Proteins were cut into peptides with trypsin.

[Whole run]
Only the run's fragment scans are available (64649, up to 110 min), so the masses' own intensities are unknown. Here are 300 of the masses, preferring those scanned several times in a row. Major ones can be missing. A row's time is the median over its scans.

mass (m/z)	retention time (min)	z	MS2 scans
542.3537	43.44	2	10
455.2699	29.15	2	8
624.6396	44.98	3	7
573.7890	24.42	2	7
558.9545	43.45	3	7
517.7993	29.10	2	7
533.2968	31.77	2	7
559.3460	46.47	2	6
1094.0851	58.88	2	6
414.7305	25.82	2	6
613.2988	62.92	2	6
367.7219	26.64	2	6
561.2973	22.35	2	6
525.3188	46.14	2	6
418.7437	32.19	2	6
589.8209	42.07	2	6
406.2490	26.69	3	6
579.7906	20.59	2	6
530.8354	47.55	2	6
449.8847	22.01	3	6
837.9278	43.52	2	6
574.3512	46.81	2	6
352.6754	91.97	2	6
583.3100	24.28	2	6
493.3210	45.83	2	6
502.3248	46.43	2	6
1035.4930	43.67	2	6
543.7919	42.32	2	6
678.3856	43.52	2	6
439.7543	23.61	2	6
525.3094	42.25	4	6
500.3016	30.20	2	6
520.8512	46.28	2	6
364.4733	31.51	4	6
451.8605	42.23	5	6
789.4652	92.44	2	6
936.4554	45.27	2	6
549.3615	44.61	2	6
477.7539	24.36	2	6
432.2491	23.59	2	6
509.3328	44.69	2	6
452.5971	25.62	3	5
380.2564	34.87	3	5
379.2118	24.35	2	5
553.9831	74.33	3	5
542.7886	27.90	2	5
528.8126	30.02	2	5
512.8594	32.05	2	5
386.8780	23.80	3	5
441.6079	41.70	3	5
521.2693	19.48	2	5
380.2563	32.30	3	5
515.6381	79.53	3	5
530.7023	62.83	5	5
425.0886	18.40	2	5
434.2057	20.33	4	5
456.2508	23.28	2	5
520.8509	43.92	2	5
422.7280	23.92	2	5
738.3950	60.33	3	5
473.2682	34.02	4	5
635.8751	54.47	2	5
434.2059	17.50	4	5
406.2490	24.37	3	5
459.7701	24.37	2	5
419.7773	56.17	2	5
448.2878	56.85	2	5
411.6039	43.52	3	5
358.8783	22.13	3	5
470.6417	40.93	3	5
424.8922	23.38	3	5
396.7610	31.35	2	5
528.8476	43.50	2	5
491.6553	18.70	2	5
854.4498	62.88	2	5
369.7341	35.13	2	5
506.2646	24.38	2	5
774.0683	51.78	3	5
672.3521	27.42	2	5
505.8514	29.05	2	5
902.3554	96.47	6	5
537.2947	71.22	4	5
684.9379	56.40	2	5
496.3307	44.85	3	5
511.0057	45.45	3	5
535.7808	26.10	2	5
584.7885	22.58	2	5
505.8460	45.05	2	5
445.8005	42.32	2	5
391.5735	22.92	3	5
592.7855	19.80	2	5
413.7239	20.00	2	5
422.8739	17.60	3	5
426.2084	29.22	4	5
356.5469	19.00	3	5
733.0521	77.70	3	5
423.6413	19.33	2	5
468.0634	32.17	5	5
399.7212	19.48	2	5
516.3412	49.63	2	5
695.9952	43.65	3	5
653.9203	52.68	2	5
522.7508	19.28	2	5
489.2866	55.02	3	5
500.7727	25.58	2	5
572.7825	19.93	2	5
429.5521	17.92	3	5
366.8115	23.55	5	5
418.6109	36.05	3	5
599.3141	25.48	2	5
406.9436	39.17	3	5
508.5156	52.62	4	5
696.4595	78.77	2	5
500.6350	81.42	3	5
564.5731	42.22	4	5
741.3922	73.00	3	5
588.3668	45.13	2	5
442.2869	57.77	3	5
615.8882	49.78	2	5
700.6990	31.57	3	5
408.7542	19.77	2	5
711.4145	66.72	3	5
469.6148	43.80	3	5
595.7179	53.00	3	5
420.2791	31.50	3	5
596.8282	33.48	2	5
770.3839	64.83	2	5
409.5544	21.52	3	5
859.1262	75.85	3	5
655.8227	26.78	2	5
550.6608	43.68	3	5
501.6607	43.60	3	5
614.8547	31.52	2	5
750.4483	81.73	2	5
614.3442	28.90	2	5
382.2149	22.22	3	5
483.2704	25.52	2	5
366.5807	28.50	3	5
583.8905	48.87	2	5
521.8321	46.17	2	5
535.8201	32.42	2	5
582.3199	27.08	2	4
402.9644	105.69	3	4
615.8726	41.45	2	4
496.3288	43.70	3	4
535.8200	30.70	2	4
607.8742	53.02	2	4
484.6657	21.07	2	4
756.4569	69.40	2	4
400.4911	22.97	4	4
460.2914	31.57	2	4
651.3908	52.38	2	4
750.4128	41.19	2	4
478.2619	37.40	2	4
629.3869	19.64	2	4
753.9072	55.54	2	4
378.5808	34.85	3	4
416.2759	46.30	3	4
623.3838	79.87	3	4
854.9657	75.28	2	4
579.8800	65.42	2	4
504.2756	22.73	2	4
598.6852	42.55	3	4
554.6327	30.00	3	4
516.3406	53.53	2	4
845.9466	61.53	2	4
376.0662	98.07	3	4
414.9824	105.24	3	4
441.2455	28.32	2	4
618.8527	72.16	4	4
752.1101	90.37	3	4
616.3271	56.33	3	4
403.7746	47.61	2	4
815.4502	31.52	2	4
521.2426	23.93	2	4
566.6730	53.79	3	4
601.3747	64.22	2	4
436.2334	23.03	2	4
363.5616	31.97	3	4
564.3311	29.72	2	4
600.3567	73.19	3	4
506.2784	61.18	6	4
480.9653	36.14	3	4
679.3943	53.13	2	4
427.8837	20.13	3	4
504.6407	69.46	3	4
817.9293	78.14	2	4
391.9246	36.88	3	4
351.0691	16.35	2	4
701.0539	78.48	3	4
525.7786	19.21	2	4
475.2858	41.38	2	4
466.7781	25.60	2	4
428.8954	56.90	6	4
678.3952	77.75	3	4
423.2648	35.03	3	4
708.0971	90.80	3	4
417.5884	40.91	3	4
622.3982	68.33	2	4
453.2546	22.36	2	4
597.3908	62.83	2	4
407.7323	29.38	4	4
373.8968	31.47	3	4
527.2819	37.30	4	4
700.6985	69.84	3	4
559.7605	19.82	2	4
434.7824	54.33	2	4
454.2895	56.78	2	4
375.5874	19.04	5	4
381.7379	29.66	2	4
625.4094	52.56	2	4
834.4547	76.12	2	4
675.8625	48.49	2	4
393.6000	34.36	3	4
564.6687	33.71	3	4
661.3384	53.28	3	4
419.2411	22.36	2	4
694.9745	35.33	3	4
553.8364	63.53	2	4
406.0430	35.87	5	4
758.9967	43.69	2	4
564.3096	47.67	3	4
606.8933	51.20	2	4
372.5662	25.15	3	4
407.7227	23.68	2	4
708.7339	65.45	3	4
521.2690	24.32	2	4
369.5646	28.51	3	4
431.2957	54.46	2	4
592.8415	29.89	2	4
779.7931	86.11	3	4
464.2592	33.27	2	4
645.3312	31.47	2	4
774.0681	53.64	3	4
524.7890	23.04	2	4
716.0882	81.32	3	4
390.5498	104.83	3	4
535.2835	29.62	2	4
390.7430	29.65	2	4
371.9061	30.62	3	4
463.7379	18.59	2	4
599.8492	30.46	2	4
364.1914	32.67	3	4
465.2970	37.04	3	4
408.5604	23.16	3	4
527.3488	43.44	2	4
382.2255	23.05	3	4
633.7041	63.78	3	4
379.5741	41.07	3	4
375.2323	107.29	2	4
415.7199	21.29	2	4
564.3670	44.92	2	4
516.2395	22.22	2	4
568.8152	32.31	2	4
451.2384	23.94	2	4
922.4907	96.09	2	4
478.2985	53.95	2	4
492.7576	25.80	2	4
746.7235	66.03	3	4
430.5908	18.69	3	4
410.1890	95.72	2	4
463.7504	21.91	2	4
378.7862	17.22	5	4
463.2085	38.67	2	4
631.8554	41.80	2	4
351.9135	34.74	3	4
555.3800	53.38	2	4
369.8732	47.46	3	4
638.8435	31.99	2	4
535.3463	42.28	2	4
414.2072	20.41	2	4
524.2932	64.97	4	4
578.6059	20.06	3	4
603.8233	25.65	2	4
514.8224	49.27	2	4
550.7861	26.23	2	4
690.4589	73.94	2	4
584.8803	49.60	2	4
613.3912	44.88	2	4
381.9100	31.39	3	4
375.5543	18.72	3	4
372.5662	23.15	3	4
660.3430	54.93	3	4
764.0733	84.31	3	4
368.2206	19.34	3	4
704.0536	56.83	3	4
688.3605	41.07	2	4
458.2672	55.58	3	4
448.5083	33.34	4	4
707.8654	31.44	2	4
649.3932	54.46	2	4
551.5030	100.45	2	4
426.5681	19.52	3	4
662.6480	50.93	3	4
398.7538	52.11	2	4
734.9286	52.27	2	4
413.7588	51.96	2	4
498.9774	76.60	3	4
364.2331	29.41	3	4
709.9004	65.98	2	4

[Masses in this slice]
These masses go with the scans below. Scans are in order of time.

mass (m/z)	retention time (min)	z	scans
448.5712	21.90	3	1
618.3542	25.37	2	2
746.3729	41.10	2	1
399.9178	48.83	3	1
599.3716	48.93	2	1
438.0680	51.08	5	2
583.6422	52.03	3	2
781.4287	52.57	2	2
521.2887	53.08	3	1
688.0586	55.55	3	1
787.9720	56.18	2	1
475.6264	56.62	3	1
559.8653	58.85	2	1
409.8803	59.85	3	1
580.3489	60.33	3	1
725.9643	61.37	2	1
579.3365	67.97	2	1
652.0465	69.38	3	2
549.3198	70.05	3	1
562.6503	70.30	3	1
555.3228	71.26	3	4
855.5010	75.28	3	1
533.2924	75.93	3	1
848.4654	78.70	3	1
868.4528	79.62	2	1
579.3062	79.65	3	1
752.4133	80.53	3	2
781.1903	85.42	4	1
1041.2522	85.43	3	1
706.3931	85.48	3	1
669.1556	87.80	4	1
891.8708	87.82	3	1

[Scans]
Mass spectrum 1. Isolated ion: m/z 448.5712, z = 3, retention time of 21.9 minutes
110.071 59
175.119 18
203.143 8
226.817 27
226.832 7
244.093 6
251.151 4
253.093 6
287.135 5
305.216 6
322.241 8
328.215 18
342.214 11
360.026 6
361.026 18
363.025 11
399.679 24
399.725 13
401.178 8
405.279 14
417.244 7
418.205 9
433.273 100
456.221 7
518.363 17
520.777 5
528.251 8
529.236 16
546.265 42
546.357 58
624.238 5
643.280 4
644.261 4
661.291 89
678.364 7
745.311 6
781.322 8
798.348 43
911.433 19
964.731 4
Top candidate: (+304.21)-QLHDQNER (high, 99%)
Fragment annotation: 110.071 = H immonium; 175.119 = y1+; 244.093 = internal DQ; 251.151 = internal LH; 253.093 = internal HD; 287.135 = y2-NH3+; 305.216 = tag ion; 342.214 = b3++; 399.679 = y6++; 399.725 = b4++; 401.178 = y3-NH3+; 405.279 = a1+; 418.205 = y3+; 433.273 = b1+; 456.221 = y7++; 518.363 = a2+; 520.777 = b6++; 528.251 = y4-H2O+; 529.236 = y4-NH3+; 546.265 = y4+; 546.357 = b2+; 643.280 = y5-H2O+; 644.261 = y5-NH3+; 661.291 = y5+; 781.322 = y6-NH3+; 798.348 = y6+; 911.433 = y7+

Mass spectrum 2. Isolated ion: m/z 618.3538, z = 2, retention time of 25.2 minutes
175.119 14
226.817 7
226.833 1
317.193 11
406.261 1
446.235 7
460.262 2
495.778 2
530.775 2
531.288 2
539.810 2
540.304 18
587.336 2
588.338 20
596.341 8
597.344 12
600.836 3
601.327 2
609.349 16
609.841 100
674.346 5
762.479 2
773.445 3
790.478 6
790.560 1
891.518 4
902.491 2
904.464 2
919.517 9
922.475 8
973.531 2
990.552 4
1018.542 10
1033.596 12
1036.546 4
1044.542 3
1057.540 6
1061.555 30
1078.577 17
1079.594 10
Top candidate: (+304.21)-TRVEQ(+0.98)AAR (high, 99%)
Fragment annotation: 175.119 = y1+; 317.193 = y3+; 406.261 = b1+; 446.235 = y4+; 460.262 = b5++; 495.778 = b6++; 609.349 = precursor-H2O++; 609.841 = precursor-NH3++; 674.346 = y6+; 762.479 = a4+; 773.445 = b4-NH3+; 790.478 = b4+; 891.518 = a5+; 902.491 = b5-NH3+; 919.517 = b5+; 973.531 = b6-NH3+; 990.552 = b6+

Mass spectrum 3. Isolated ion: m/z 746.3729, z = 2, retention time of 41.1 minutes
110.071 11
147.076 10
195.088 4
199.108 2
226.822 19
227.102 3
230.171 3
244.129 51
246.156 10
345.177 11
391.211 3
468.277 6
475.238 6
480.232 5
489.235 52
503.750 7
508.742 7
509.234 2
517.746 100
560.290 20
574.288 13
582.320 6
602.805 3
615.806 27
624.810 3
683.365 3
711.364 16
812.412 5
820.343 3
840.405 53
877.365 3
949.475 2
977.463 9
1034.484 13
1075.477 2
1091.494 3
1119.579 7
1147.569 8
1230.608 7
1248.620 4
Top candidate: not identified

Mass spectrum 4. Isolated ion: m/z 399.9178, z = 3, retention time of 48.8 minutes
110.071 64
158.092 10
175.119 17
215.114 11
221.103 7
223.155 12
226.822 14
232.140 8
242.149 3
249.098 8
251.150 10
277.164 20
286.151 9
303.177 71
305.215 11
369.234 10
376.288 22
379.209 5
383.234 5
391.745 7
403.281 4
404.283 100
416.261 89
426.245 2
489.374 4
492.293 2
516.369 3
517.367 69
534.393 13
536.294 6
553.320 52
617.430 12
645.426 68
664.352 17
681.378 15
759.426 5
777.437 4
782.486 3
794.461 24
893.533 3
Top candidate: (+304.21)-VLQHIAGR (high, 99%)
Fragment annotation: 110.071 = H immonium; 158.092 = y1-NH3+; 175.119 = y1+; 215.114 = y2-NH3+; 223.155 = internal HI-CO; 232.140 = y2+; 242.149 = internal LQ; 251.150 = internal HI; 277.164 = y5++; 286.151 = y3-NH3+; 303.177 = y3+; 305.215 = tag ion; 376.288 = a1+; 379.209 = internal LQH; 383.234 = b4-NH3++; 391.745 = b4++; 404.283 = b1+; 416.261 = y4+; 489.374 = a2+; 492.293 = internal LQHI; 517.367 = b2+; 536.294 = y5-NH3+; 553.320 = y5+; 617.430 = a3+; 645.426 = b3+; 664.352 = y6-NH3+; 681.378 = y6+; 777.437 = y7-NH3+; 782.486 = b4+; 794.461 = y7+

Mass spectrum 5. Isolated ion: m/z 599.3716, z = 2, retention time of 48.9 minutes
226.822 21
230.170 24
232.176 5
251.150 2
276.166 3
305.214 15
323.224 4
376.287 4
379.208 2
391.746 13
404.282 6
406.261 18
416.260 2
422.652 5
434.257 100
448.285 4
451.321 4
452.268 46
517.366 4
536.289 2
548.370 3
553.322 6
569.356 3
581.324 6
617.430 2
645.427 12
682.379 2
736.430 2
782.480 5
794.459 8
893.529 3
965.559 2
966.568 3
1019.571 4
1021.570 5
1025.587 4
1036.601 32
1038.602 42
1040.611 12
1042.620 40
Same neutral mass as scan 4, in a different charge state and at about the same time. The peaks in common include scan 4's b1+, b2+, b3+, b4+, b4++, y4+, y5+ and y7+.
Top candidate: (+304.21)-VLQHIAGR (fairly high, 90%)
Fragment annotation: 305.214 = tag ion; 376.287 = a1+; 391.746 = b4++; 404.282 = b1+; 416.260 = y4+; 448.285 = b5++; 517.366 = b2+; 536.289 = y5-NH3+; 553.322 = y5+; 617.430 = a3+; 645.427 = b3+; 782.480 = b4+; 794.459 = y7+

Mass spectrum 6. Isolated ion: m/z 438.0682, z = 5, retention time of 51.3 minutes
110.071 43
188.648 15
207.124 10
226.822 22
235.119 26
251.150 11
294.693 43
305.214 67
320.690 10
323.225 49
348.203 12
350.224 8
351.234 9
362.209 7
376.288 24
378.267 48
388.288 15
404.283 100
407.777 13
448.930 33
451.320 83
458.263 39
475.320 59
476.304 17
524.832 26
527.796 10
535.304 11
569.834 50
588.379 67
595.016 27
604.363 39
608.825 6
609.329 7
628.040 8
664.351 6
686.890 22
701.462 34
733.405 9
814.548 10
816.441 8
Top candidate: NVMNRPDIK(+304.21)ILHK(+304.21) (low, 60%)
Fragment annotation: 110.071 = H immonium; 294.693 = y2++; 305.214 = tag ion; 351.234 = y3++; 407.777 = y4++; 451.320 = y1+; 458.263 = b9+++; 588.379 = y2+; 686.890 = b9++; 701.462 = y3+; 814.548 = y4+

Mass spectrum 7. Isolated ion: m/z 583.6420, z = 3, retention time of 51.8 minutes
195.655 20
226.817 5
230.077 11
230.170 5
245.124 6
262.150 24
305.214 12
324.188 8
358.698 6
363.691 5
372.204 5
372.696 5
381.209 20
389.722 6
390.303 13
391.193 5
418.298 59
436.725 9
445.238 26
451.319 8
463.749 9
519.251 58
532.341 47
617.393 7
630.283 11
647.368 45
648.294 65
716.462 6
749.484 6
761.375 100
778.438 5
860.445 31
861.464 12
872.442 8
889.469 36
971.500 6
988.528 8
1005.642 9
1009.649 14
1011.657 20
Top candidate: (+304.21)-INDNQVIEGAESR (high, 99%)
Fragment annotation: 230.077 = internal ND; 245.124 = y2-NH3+; 262.150 = y2+; 305.214 = tag ion; 390.303 = a1+; 391.193 = y3+; 418.298 = b1+; 519.251 = y5+; 532.341 = b2+; 630.283 = y6-H2O+; 647.368 = b3+; 648.294 = y6+; 761.375 = y7+; 860.445 = y8+; 872.442 = b5-NH3+; 889.469 = b5+; 988.528 = b6+

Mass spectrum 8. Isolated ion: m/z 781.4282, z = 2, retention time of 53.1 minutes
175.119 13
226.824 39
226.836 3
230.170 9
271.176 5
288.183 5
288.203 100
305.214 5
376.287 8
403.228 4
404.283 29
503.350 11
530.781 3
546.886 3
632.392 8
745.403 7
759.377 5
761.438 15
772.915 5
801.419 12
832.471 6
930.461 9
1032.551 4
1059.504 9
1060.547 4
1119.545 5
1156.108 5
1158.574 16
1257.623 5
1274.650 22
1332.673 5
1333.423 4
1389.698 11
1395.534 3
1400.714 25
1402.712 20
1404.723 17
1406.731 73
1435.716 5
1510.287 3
Top candidate: (+304.21)-VVEEANNVDIR (high, 99%)
Fragment annotation: 175.119 = y1+; 271.176 = y2-NH3+; 288.203 = y2+; 305.214 = tag ion; 376.287 = a1+; 403.228 = y3+; 404.283 = b1+; 503.350 = b2+; 632.392 = b3+; 761.438 = b4+; 772.915 = precursor-NH3++; 801.419 = y7+; 832.471 = b5+; 930.461 = y8+; 1059.504 = y9+; 1060.547 = b7+; 1158.574 = y10+; 1257.623 = b9-NH3+; 1274.650 = b9+

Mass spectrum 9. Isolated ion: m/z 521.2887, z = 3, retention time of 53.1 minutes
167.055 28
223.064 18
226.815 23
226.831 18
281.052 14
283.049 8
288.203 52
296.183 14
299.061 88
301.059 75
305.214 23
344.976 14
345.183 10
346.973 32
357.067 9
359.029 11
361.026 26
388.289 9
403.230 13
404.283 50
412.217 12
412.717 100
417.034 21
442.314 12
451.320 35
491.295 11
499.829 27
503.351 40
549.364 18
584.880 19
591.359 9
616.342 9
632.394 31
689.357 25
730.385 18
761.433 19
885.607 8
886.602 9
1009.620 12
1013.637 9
Same neutral mass as scan 8, in a different charge state and at about the same time. The peaks in common include that scan's b1+, b2+, b3+, b4+, y2+ and y3+.
Top candidate: (+304.21)-VVEEANNVDIR (high, 99%)
Fragment annotation: 288.203 = y2+; 305.214 = tag ion; 403.230 = y3+; 404.283 = b1+; 503.351 = b2+; 616.342 = y5+; 632.394 = b3+; 730.385 = y6+; 761.433 = b4+

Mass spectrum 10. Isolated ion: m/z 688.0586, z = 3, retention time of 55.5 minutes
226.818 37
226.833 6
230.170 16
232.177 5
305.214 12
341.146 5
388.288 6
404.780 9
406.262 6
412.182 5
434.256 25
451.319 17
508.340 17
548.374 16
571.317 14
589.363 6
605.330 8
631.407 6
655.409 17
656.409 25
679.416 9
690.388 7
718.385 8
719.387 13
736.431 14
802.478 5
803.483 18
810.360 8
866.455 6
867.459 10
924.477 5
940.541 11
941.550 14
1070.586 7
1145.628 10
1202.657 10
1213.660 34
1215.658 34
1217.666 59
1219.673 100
Top candidate: (+304.21)-VGIGPSSSHTVGPMK(+304.21) (fairly high, 90%)
Fragment annotation: 305.214 = tag ion; 451.319 = y1+; 605.330 = b10-H2O++; 631.407 = b4+; 679.416 = y3+; 736.431 = y4+

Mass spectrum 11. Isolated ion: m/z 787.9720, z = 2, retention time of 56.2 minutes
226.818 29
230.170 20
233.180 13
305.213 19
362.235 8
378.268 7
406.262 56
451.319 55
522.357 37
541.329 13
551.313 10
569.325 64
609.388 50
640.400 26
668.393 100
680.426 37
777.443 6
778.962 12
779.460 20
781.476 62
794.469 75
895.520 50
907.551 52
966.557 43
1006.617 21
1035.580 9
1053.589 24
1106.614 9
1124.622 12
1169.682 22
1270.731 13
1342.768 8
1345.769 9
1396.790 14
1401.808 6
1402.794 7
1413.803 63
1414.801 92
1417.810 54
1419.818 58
Top candidate: (+304.21)-TYVINASAK(+304.21) (high, 99%)
Fragment annotation: 305.213 = tag ion; 378.268 = a1+; 406.262 = b1+; 451.319 = y1+; 522.357 = y2+; 541.329 = a2+; 551.313 = b2-H2O+; 569.325 = b2+; 609.388 = y3+; 640.400 = a3+; 668.393 = b3+; 680.426 = y4+; 777.443 = y5-NH3+; 778.962 = precursor-H2O++; 779.460 = precursor-NH3++; 781.476 = b4+; 794.469 = y5+; 895.520 = b5+; 907.551 = y6+; 966.557 = b6+; 1006.617 = y7+; 1035.580 = b7-H2O+; 1053.589 = b7+; 1106.614 = b8-H2O+; 1124.622 = b8+; 1169.682 = y8+

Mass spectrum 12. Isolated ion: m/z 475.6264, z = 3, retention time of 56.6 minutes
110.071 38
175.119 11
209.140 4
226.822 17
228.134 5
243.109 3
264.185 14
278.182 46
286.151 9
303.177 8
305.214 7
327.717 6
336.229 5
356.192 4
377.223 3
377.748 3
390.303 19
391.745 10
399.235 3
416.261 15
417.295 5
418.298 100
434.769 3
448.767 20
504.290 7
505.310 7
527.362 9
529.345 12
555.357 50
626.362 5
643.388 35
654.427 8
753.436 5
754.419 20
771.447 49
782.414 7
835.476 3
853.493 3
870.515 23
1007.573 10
Top candidate: (+304.21)-IHVQNLIQR (high, 99%)
Fragment annotation: 110.071 = H immonium; 175.119 = y1+; 228.134 = internal VQ; 243.109 = internal QN; 278.182 = b2++; 286.151 = y2-NH3+; 303.177 = y2+; 305.214 = tag ion; 327.717 = b3++; 356.192 = internal QNL; 390.303 = a1+; 391.745 = b4++; 399.235 = y3-NH3+; 416.261 = y3+; 418.298 = b1+; 448.767 = b5++; 504.290 = y8++; 505.310 = b6++; 527.362 = a2+; 529.345 = y4+; 555.357 = b2+; 626.362 = y5-NH3+; 643.388 = y5+; 654.427 = b3+; 754.419 = y6-NH3+; 771.447 = y6+; 853.493 = y7-NH3+; 870.515 = y7+; 1007.573 = y8+

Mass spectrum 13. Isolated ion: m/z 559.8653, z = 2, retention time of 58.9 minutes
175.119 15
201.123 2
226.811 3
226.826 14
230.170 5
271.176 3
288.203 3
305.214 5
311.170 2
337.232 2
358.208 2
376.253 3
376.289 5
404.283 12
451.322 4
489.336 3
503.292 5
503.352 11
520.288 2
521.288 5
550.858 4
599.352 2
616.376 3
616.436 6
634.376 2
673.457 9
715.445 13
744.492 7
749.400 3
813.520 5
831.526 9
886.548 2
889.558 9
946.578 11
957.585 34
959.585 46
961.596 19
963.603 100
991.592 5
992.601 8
Top candidate: (+304.21)-VVIGASIR (high, 99%)
Fragment annotation: 175.119 = y1+; 271.176 = y2-NH3+; 288.203 = y2+; 305.214 = tag ion; 358.208 = y3-NH3+; 376.289 = a1+; 404.283 = b1+; 503.292 = y5+; 503.352 = b2+; 550.858 = precursor-H2O++; 599.352 = y6-NH3+; 616.376 = y6+; 616.436 = b3+; 673.457 = b4+; 715.445 = y7+; 744.492 = b5+; 813.520 = b6-H2O+; 831.526 = b6+

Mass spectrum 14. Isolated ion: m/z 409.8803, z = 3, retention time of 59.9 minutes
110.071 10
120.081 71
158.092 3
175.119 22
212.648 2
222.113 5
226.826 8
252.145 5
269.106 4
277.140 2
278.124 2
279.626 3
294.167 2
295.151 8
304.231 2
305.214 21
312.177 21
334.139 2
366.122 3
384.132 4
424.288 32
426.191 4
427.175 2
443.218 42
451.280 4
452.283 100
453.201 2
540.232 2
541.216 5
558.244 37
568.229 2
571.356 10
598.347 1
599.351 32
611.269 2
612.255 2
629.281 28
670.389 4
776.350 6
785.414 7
Top candidate: (+304.21)-FFADMHR (high, 99%)
Fragment annotation: 110.071 = H immonium; 120.081 = F immonium; 158.092 = y1-NH3+; 175.119 = y1+; 222.113 = y3++; 269.106 = internal MH; 279.626 = y4++; 294.167 = y2-H2O+; 295.151 = y2-NH3+; 305.214 = tag ion; 312.177 = y2+; 334.139 = internal FAD; 384.132 = internal DMH; 424.288 = a1+; 426.191 = y3-NH3+; 443.218 = y3+; 452.283 = b1+; 540.232 = y4-H2O+; 541.216 = y4-NH3+; 558.244 = y4+; 571.356 = a2+; 599.351 = b2+; 611.269 = y5-H2O+; 612.255 = y5-NH3+; 629.281 = y5+; 670.389 = b3+; 776.350 = y6+; 785.414 = b4+

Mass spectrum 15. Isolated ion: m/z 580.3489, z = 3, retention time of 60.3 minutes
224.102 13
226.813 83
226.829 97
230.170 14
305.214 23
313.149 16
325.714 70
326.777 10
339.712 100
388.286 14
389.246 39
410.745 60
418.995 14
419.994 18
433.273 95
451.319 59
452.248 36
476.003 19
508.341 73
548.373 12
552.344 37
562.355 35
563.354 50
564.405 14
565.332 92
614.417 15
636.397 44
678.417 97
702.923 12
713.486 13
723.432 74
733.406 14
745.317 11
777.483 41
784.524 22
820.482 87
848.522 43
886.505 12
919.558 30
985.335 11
Top candidate: (+304.21)-M(+15.99)IIVAAPSGAGK(+304.21) (high, 99%)
Fragment annotation: 305.214 = tag ion; 313.149 = internal APSG; 410.745 = y6++; 451.319 = y1+; 452.248 = b1+; 508.341 = y2+; 562.355 = y3-NH3+; 565.332 = b2+; 614.417 = b3-CH4SO+; 636.397 = y4+; 678.417 = b3+; 713.486 = b4-CH4SO+; 723.432 = y5+; 777.483 = b4+; 784.524 = b5-CH4SO+; 820.482 = y6+; 848.522 = b5+; 919.558 = b6+

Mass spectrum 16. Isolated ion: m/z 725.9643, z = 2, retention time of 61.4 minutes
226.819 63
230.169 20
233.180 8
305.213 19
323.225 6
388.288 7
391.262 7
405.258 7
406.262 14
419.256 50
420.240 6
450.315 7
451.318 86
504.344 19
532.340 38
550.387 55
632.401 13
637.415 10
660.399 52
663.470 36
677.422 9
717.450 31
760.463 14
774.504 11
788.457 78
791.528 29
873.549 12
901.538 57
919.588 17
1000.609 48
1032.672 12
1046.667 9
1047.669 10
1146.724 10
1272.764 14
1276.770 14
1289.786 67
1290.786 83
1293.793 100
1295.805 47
Top candidate: (+304.21)-NLQQIVK(+304.21) (high, 99%)
Fragment annotation: 305.213 = tag ion; 391.262 = a1+; 419.256 = b1+; 451.318 = y1+; 504.344 = a2+; 532.340 = b2+; 550.387 = y2+; 632.401 = a3+; 660.399 = b3+; 663.470 = y3+; 717.450 = precursor-NH3++; 760.463 = a4+; 774.504 = y4-NH3+; 788.457 = b4+; 791.528 = y4+; 873.549 = a5+; 901.538 = b5+; 919.588 = y5+; 1000.609 = b6+; 1032.672 = y6+

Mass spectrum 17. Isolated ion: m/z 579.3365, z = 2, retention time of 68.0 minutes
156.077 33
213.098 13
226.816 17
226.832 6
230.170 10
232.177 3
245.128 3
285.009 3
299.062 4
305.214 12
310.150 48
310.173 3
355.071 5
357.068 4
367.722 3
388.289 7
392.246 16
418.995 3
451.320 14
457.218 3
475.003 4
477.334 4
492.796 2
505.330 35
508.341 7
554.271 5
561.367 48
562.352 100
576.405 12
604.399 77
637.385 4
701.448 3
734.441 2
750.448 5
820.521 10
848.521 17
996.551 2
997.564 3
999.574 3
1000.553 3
Top candidate: (+304.21)-SLVPFPGH (high, 99%)
Fragment annotation: 156.077 = y1+; 213.098 = y2+; 245.128 = internal PF; 305.214 = tag ion; 310.150 = y3+; 392.246 = b1+; 457.218 = y4+; 477.334 = a2+; 505.330 = b2+; 554.271 = y5+; 576.405 = a3+; 604.399 = b3+; 701.448 = b4+; 820.521 = a5+; 848.521 = b5+

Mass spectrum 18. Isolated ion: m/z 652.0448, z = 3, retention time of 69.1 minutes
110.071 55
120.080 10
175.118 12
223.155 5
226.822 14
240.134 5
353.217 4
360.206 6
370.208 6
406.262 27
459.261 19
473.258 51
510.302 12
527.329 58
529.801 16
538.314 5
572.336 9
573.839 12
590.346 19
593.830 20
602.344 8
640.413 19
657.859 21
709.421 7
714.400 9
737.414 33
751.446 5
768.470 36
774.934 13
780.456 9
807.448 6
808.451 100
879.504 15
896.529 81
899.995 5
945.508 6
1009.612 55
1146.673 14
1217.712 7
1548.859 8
Top candidate: (+304.21)-TPSFAHLQQIPAAIR (high, 99%)
Fragment annotation: 110.071 = H immonium; 120.080 = F immonium; 175.118 = y1+; 240.134 = internal PAA; 353.217 = internal IPAA; 370.208 = internal LQQ; 406.262 = b1+; 473.258 = b6++; 510.302 = y5-NH3+; 527.329 = y5+; 529.801 = b7++; 572.336 = b3-H2O+; 573.839 = y10++; 590.346 = b3+; 593.830 = b8++; 640.413 = y6+; 657.859 = b9++; 709.421 = a4+; 714.400 = b10++; 737.414 = b4+; 751.446 = y7-NH3+; 768.470 = y7+; 774.934 = y14++; 780.456 = a5+; 808.451 = b5+; 879.504 = y8-NH3+; 896.529 = y8+; 945.508 = b6+; 1009.612 = y9+; 1146.673 = y10+; 1217.712 = y11+; 1548.859 = y14+

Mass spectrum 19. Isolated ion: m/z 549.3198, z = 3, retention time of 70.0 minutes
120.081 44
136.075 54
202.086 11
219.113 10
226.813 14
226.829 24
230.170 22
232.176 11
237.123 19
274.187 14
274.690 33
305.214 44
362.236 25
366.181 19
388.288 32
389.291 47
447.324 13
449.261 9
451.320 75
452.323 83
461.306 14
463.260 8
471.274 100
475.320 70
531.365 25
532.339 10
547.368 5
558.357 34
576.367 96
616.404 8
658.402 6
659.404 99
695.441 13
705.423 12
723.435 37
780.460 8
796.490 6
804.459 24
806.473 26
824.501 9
Top candidate: (+304.21)-GLTFTYE(-18.01)PK(+304.21) (low, 60%) or (+304.21)-GLTFT(-18.01)YEPK(+304.21) (very low, 30%)
Positional isomers that this scan does not fully resolve.
Fragment annotation under the best match: 120.081 = F immonium; 136.075 = Y immonium; 274.690 = y2++; 305.214 = tag ion; 362.236 = b1+; 447.324 = a2+; 451.320 = y1+; 475.320 = b2+; 558.357 = b3-H2O+; 576.367 = b3+; 659.404 = y3+; 695.441 = a4+; 705.423 = b4-H2O+; 723.435 = b4+; 804.459 = y4-H2O+; 806.473 = b5-H2O+

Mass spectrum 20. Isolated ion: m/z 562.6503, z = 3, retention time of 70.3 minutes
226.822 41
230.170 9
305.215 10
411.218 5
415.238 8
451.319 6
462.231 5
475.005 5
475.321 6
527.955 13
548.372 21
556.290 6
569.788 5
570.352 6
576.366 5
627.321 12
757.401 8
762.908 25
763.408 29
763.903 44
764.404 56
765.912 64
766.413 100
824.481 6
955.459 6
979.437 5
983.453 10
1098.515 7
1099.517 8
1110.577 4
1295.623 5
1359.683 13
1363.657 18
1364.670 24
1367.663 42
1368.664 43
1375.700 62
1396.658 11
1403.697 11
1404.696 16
Top candidate: (+304.21)-GLTFTYEPK(+304.21) and a sodium ion in place of a proton (+21.982 Da), position not fixed by the fragments (low, 40%)
Fragment annotation: 305.215 = tag ion; 451.319 = y1+; 475.321 = b2+; 548.372 = y2+; 576.366 = b3+; 824.481 = b5+; 1110.577 = y6+

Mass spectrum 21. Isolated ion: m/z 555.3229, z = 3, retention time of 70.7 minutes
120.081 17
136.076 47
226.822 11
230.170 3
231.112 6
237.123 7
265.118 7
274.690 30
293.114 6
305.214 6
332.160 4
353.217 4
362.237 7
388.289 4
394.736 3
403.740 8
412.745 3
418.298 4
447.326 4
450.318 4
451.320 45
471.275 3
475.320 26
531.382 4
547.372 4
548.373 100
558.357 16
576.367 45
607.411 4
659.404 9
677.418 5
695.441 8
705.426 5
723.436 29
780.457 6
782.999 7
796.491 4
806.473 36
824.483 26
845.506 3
Top candidate: (+304.21)-GLTFTYEPK(+304.21) (high, 99%)
Fragment annotation: 120.081 = F immonium; 136.076 = Y immonium; 237.123 = internal TY-CO; 265.118 = internal TY; 274.690 = y2++; 293.114 = internal YE; 305.214 = tag ion; 362.237 = b1+; 447.326 = a2+; 451.320 = y1+; 475.320 = b2+; 548.373 = y2+; 558.357 = b3-H2O+; 576.367 = b3+; 659.404 = y3-H2O+; 677.418 = y3+; 695.441 = a4+; 705.426 = b4-H2O+; 723.436 = b4+; 796.491 = a5+; 806.473 = b5-H2O+; 824.483 = b5+

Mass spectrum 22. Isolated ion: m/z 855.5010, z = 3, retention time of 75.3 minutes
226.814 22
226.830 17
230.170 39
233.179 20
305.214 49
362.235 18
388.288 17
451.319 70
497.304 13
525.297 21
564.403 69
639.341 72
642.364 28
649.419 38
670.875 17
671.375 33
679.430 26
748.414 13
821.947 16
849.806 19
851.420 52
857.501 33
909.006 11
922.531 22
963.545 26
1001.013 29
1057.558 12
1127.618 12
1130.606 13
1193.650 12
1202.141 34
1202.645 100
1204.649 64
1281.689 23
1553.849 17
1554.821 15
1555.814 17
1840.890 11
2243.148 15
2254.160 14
Top candidate: (+304.21)-VVNATADK(+304.21)DFFVPTK(+304.21) (low, 60%)
Fragment annotation: 305.214 = tag ion; 451.319 = y1+; 649.419 = y3+; 909.006 = b11++

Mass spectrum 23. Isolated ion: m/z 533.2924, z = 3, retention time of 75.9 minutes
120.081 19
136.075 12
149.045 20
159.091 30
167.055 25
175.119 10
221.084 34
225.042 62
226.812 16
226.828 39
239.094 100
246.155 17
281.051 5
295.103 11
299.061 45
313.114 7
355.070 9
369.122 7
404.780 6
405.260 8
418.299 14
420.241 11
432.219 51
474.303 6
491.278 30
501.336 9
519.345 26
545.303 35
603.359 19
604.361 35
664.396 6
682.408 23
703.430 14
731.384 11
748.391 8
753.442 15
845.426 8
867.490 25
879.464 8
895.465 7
Top candidate: (+304.21)-LTYANWIGEAR (high, 99%)
Fragment annotation: 136.075 = Y immonium; 159.091 = W immonium; 175.119 = y1+; 246.155 = y2+; 418.299 = b1+; 432.219 = y4+; 501.336 = b2-H2O+; 519.345 = b2+; 545.303 = y5+; 664.396 = b3-H2O+; 682.408 = b3+; 731.384 = y6+; 753.442 = b4+; 845.426 = y7+; 867.490 = b5+

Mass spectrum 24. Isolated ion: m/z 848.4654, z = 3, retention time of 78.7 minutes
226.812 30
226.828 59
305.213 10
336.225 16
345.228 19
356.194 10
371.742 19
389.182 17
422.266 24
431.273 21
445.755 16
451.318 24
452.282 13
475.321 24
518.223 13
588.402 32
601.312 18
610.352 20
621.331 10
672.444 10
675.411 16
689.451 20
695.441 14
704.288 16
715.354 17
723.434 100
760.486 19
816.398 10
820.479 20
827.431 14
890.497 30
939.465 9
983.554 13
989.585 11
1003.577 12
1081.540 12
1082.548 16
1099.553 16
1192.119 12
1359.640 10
Top candidate: (+304.21)-FTGLPYQEADLLSQSHK(+304.21) selected as M+1 (high, 99%)
Fragment annotation: 305.213 = tag ion; 389.182 = internal PYQ; 445.755 = y5++; 451.318 = y1+; 452.282 = b1+; 518.223 = internal PYQE; 610.352 = b3+; 675.411 = y3+; 695.441 = a4+; 704.288 = internal PYQEAD; 723.434 = b4+; 820.479 = b5+; 890.497 = y5+; 983.554 = b6+; 1003.577 = y6+

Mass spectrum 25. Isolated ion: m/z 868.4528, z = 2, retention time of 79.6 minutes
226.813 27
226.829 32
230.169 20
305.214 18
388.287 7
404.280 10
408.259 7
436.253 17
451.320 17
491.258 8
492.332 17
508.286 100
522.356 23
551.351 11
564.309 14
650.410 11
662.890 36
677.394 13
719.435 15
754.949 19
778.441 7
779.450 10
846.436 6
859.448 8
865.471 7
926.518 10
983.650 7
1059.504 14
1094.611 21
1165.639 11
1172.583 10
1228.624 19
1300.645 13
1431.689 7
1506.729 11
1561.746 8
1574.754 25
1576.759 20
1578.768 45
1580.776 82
Top candidate: (+304.21)-MQLTSFTDYGLR (high, 99%)
Fragment annotation: 305.214 = tag ion; 408.259 = a1+; 436.253 = b1+; 491.258 = y4-NH3+; 508.286 = y4+; 564.309 = b2+; 677.394 = b3+; 778.441 = b4+; 859.448 = precursor-H2O++; 865.471 = b5+; 1059.504 = y9+; 1172.583 = y10+; 1228.624 = b8+; 1300.645 = y11+
Further peaks fit a co-eluting peptide: (+304.21)-VFK(+304.21)PEDIAPAFEQAK(+304.21), 3+, precursor 868.17. Ions: 451.320 = y1+; 522.356 = y2+; 551.351 = b2+; 650.410 = y3+; 779.450 = y4+; 926.518 = y5+; 983.650 = b3+; 1094.611 = y7+

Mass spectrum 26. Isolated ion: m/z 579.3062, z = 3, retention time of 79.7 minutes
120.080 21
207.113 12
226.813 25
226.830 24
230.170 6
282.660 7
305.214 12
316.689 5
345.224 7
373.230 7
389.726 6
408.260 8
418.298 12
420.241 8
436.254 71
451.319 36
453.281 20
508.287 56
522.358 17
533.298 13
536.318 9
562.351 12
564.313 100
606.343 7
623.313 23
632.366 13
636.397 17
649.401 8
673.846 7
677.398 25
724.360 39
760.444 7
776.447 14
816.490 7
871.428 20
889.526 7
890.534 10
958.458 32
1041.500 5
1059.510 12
Same neutral mass as scan 25, in a different charge state and at about the same time. The peaks in common include scan 25's b1+, b2+, b3+, y4+ and y9+.
Top candidate: (+304.21)-MQLTSFTDYGLR (high, 99%)
Fragment annotation: 120.080 = F immonium; 305.214 = tag ion; 345.224 = y3+; 408.260 = a1+; 436.254 = b1+; 508.287 = y4+; 536.318 = a2+; 564.313 = b2+; 623.313 = y5+; 649.401 = a3+; 677.398 = b3+; 724.360 = y6+; 871.428 = y7+; 958.458 = y8+; 1041.500 = y9-H2O+; 1059.510 = y9+

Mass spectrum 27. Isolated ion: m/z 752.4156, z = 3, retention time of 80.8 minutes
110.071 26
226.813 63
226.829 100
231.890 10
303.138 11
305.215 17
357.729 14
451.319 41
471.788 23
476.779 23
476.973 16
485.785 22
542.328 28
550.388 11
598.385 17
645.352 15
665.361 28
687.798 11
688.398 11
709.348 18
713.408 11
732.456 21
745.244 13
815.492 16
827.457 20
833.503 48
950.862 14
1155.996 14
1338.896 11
Top candidate: (+304.21)-LNISTHLMDVNDFK(+304.21) (high, 99%)
Fragment annotation: 110.071 = H immonium; 305.215 = tag ion; 451.319 = y1+; 476.779 = b6-H2O++; 485.785 = b6++; 542.328 = b7++; 598.385 = y2+; 665.361 = b9++; 713.408 = y3+; 732.456 = b4+; 815.492 = b5-H2O+; 827.457 = y4+; 833.503 = b5+

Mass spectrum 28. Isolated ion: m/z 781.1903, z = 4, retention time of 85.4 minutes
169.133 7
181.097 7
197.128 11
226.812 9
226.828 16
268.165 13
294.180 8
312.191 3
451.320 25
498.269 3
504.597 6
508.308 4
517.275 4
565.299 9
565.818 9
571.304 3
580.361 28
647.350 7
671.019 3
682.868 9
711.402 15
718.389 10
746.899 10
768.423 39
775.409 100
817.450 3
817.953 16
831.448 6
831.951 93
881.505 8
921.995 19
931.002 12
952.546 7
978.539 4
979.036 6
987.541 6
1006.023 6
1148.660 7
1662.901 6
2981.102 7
Top candidate: (+304.21)-YK(+304.21)DDYAAGGIPTLPVALGMEK(+304.21) (high, 99%)
Fragment annotation: 169.133 = internal PV-CO; 197.128 = internal PV; 268.165 = internal GIP; 294.180 = internal IPT-H2O; 312.191 = internal IPT; 451.320 = y1+; 508.308 = b3++; 565.818 = b4++; 580.361 = y2+; 647.350 = b5++; 682.868 = b6++; 711.402 = y3+; 718.389 = b7++; 746.899 = b8++; 768.423 = y4+; 775.409 = b9++; 831.951 = b10++; 881.505 = y5+; 921.995 = b12-H2O++; 931.002 = b12++; 952.546 = y6+; 978.539 = b13-H2O++; 979.036 = b13-NH3++; 987.541 = b13++; 1148.660 = y8+; 1662.901 = b10+

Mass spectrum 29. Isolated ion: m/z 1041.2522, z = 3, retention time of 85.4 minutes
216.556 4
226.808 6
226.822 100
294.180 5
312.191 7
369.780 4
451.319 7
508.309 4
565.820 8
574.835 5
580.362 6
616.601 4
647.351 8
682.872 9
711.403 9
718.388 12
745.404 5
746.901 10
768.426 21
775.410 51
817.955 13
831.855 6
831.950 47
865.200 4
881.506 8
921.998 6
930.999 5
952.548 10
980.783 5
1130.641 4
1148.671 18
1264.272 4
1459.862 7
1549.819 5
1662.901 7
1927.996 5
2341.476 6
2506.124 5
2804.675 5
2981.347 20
Same neutral mass as scan 28, in a different charge state and at about the same time. The peaks in common include that scan's b12++, y1+, y2+, y3+, y4+, y5+, y6+ and y8+.
Top candidate: (+304.21)-YK(+304.21)DDYAAGGIPTLPVALGMEK(+304.21) (high, 99%)
Fragment annotation: 294.180 = internal IPT-H2O; 312.191 = internal IPT; 451.319 = y1+; 508.309 = b3++; 565.820 = b4++; 574.835 = y8++; 580.362 = y2+; 647.351 = b5++; 682.872 = b6++; 711.403 = y3+; 718.388 = b7++; 746.901 = b8++; 768.426 = y4+; 775.410 = b9++; 831.950 = b10++; 881.506 = y5+; 921.998 = b12-H2O++; 930.999 = b12++; 952.548 = y6+; 1130.641 = b4+; 1148.671 = y8+; 1459.862 = y11+; 1549.819 = b9+; 1662.901 = b10+

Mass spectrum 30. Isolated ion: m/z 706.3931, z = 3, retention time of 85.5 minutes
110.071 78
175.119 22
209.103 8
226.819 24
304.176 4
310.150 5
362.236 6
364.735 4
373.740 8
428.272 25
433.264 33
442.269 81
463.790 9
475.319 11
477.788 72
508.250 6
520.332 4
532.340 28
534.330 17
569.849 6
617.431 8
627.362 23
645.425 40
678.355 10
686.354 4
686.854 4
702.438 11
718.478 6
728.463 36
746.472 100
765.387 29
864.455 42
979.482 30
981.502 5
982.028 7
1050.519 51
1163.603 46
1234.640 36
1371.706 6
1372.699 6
Top candidate: (+304.21)-GIGLTHALADVSGLAFDR (high, 99%)
Fragment annotation: 110.071 = H immonium; 175.119 = y1+; 209.103 = internal HA; 310.150 = internal THA; 362.236 = b1+; 433.264 = b6-H2O++; 442.269 = b6++; 475.319 = b2+; 477.788 = b7++; 508.250 = y4+; 532.340 = b3+; 534.330 = b8++; 569.849 = b9++; 617.431 = a4+; 627.362 = b10++; 645.425 = b4+; 678.355 = y6+; 686.354 = y13++; 686.854 = y13++ 13C; 718.478 = a5+; 728.463 = b5-H2O+; 746.472 = b5+; 765.387 = y7+; 864.455 = y8+; 979.482 = y9+; 1050.519 = y10+; 1163.603 = y11+; 1234.640 = y12+; 1371.706 = y13+; 1372.699 = y13+ 13C

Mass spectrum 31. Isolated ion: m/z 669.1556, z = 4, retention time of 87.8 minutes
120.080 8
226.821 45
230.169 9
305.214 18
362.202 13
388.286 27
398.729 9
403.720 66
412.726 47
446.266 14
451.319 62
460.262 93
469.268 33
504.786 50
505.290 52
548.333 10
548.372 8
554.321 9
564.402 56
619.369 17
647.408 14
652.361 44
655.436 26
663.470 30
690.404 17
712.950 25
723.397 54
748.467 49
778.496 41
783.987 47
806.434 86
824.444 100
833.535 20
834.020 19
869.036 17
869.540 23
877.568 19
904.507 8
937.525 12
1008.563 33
Top candidate: (+304.21)-EAFATIAVAADK(+304.21)VDVLK(+304.21) (high, 99%)
Fragment annotation: 120.080 = F immonium; 305.214 = tag ion; 451.319 = y1+; 505.290 = b2+; 548.333 = internal DK(+304.21); 564.402 = y2+; 619.369 = internal ADK(+304.21); 652.361 = b3+; 655.436 = y6++; 663.470 = y3+; 690.404 = internal AADK(+304.21); 712.950 = y7++; 723.397 = b4+; 748.467 = y8++; 778.496 = y4+; 783.987 = y9++; 806.434 = b5-H2O+; 824.444 = b5+; 869.036 = y11++; 869.540 = y11++ 13C; 877.568 = y5+; 937.525 = b6+; 1008.563 = b7+

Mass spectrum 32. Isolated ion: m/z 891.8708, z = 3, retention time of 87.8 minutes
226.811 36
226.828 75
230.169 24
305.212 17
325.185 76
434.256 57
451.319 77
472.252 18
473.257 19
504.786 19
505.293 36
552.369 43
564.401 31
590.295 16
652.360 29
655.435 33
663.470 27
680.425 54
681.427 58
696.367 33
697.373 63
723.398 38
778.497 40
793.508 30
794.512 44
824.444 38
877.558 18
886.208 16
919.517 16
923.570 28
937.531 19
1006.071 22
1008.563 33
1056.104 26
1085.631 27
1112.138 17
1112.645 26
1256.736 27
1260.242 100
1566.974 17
Same neutral mass as scan 31, at another charge and at about the same time. The peaks in common include scan 31's b6+, b7+, y1+, y2+, y3+, y4+, y5+ and y6++.
Top candidate: (+304.21)-EAFATIAVAADK(+304.21)VDVLK(+304.21) (high, 99%)
Fragment annotation: 305.212 = tag ion; 434.256 = b1+; 451.319 = y1+; 505.293 = b2+; 564.401 = y2+; 652.360 = b3+; 655.435 = y6++; 663.470 = y3+; 723.398 = b4+; 778.497 = y4+; 824.444 = b5+; 877.558 = y5+; 919.517 = b6-H2O+; 937.531 = b6+; 1006.071 = b14++; 1008.563 = b7+; 1112.138 = b16++; 1112.645 = b16++ 13C; 1566.974 = y9+

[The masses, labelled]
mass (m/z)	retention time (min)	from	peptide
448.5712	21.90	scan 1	(+304.21)-QLHDQNER
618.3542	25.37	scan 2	(+304.21)-TRVEQ(+0.98)AAR
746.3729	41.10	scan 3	unassigned
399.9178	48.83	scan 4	(+304.21)-VLQHIAGR
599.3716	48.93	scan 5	(+304.21)-VLQHIAGR
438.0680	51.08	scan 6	NVMNRPDIK(+304.21)ILHK(+304.21) (uncertain)
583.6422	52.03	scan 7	(+304.21)-INDNQVIEGAESR
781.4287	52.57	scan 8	(+304.21)-VVEEANNVDIR
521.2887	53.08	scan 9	(+304.21)-VVEEANNVDIR
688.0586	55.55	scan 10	(+304.21)-VGIGPSSSHTVGPMK(+304.21)
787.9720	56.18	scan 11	(+304.21)-TYVINASAK(+304.21)
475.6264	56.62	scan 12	(+304.21)-IHVQNLIQR
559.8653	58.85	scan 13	(+304.21)-VVIGASIR
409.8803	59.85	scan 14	(+304.21)-FFADMHR
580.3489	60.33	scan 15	(+304.21)-M(+15.99)IIVAAPSGAGK(+304.21)
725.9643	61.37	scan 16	(+304.21)-NLQQIVK(+304.21)
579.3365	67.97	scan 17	(+304.21)-SLVPFPGH
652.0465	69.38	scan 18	(+304.21)-TPSFAHLQQIPAAIR
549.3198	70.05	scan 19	(+304.21)-GLTFTYE(-18.01)PK(+304.21) (site uncertain)
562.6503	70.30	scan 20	(+304.21)-GLTFTYEPK(+304.21) + a sodium ion in place of a proton (+21.982 Da) (site open) (only a guess)
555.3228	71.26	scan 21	(+304.21)-GLTFTYEPK(+304.21)
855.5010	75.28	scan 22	(+304.21)-VVNATADK(+304.21)DFFVPTK(+304.21) (uncertain)
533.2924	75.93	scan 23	(+304.21)-LTYANWIGEAR
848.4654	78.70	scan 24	(+304.21)-FTGLPYQEADLLSQSHK(+304.21) selected as M+1
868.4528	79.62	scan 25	(+304.21)-MQLTSFTDYGLR
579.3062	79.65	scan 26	(+304.21)-MQLTSFTDYGLR
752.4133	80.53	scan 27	(+304.21)-LNISTHLMDVNDFK(+304.21)
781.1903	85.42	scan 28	(+304.21)-YK(+304.21)DDYAAGGIPTLPVALGMEK(+304.21)
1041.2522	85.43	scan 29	(+304.21)-YK(+304.21)DDYAAGGIPTLPVALGMEK(+304.21)
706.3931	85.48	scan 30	(+304.21)-GIGLTHALADVSGLAFDR
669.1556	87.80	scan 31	(+304.21)-EAFATIAVAADK(+304.21)VDVLK(+304.21)
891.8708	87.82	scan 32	(+304.21)-EAFATIAVAADK(+304.21)VDVLK(+304.21)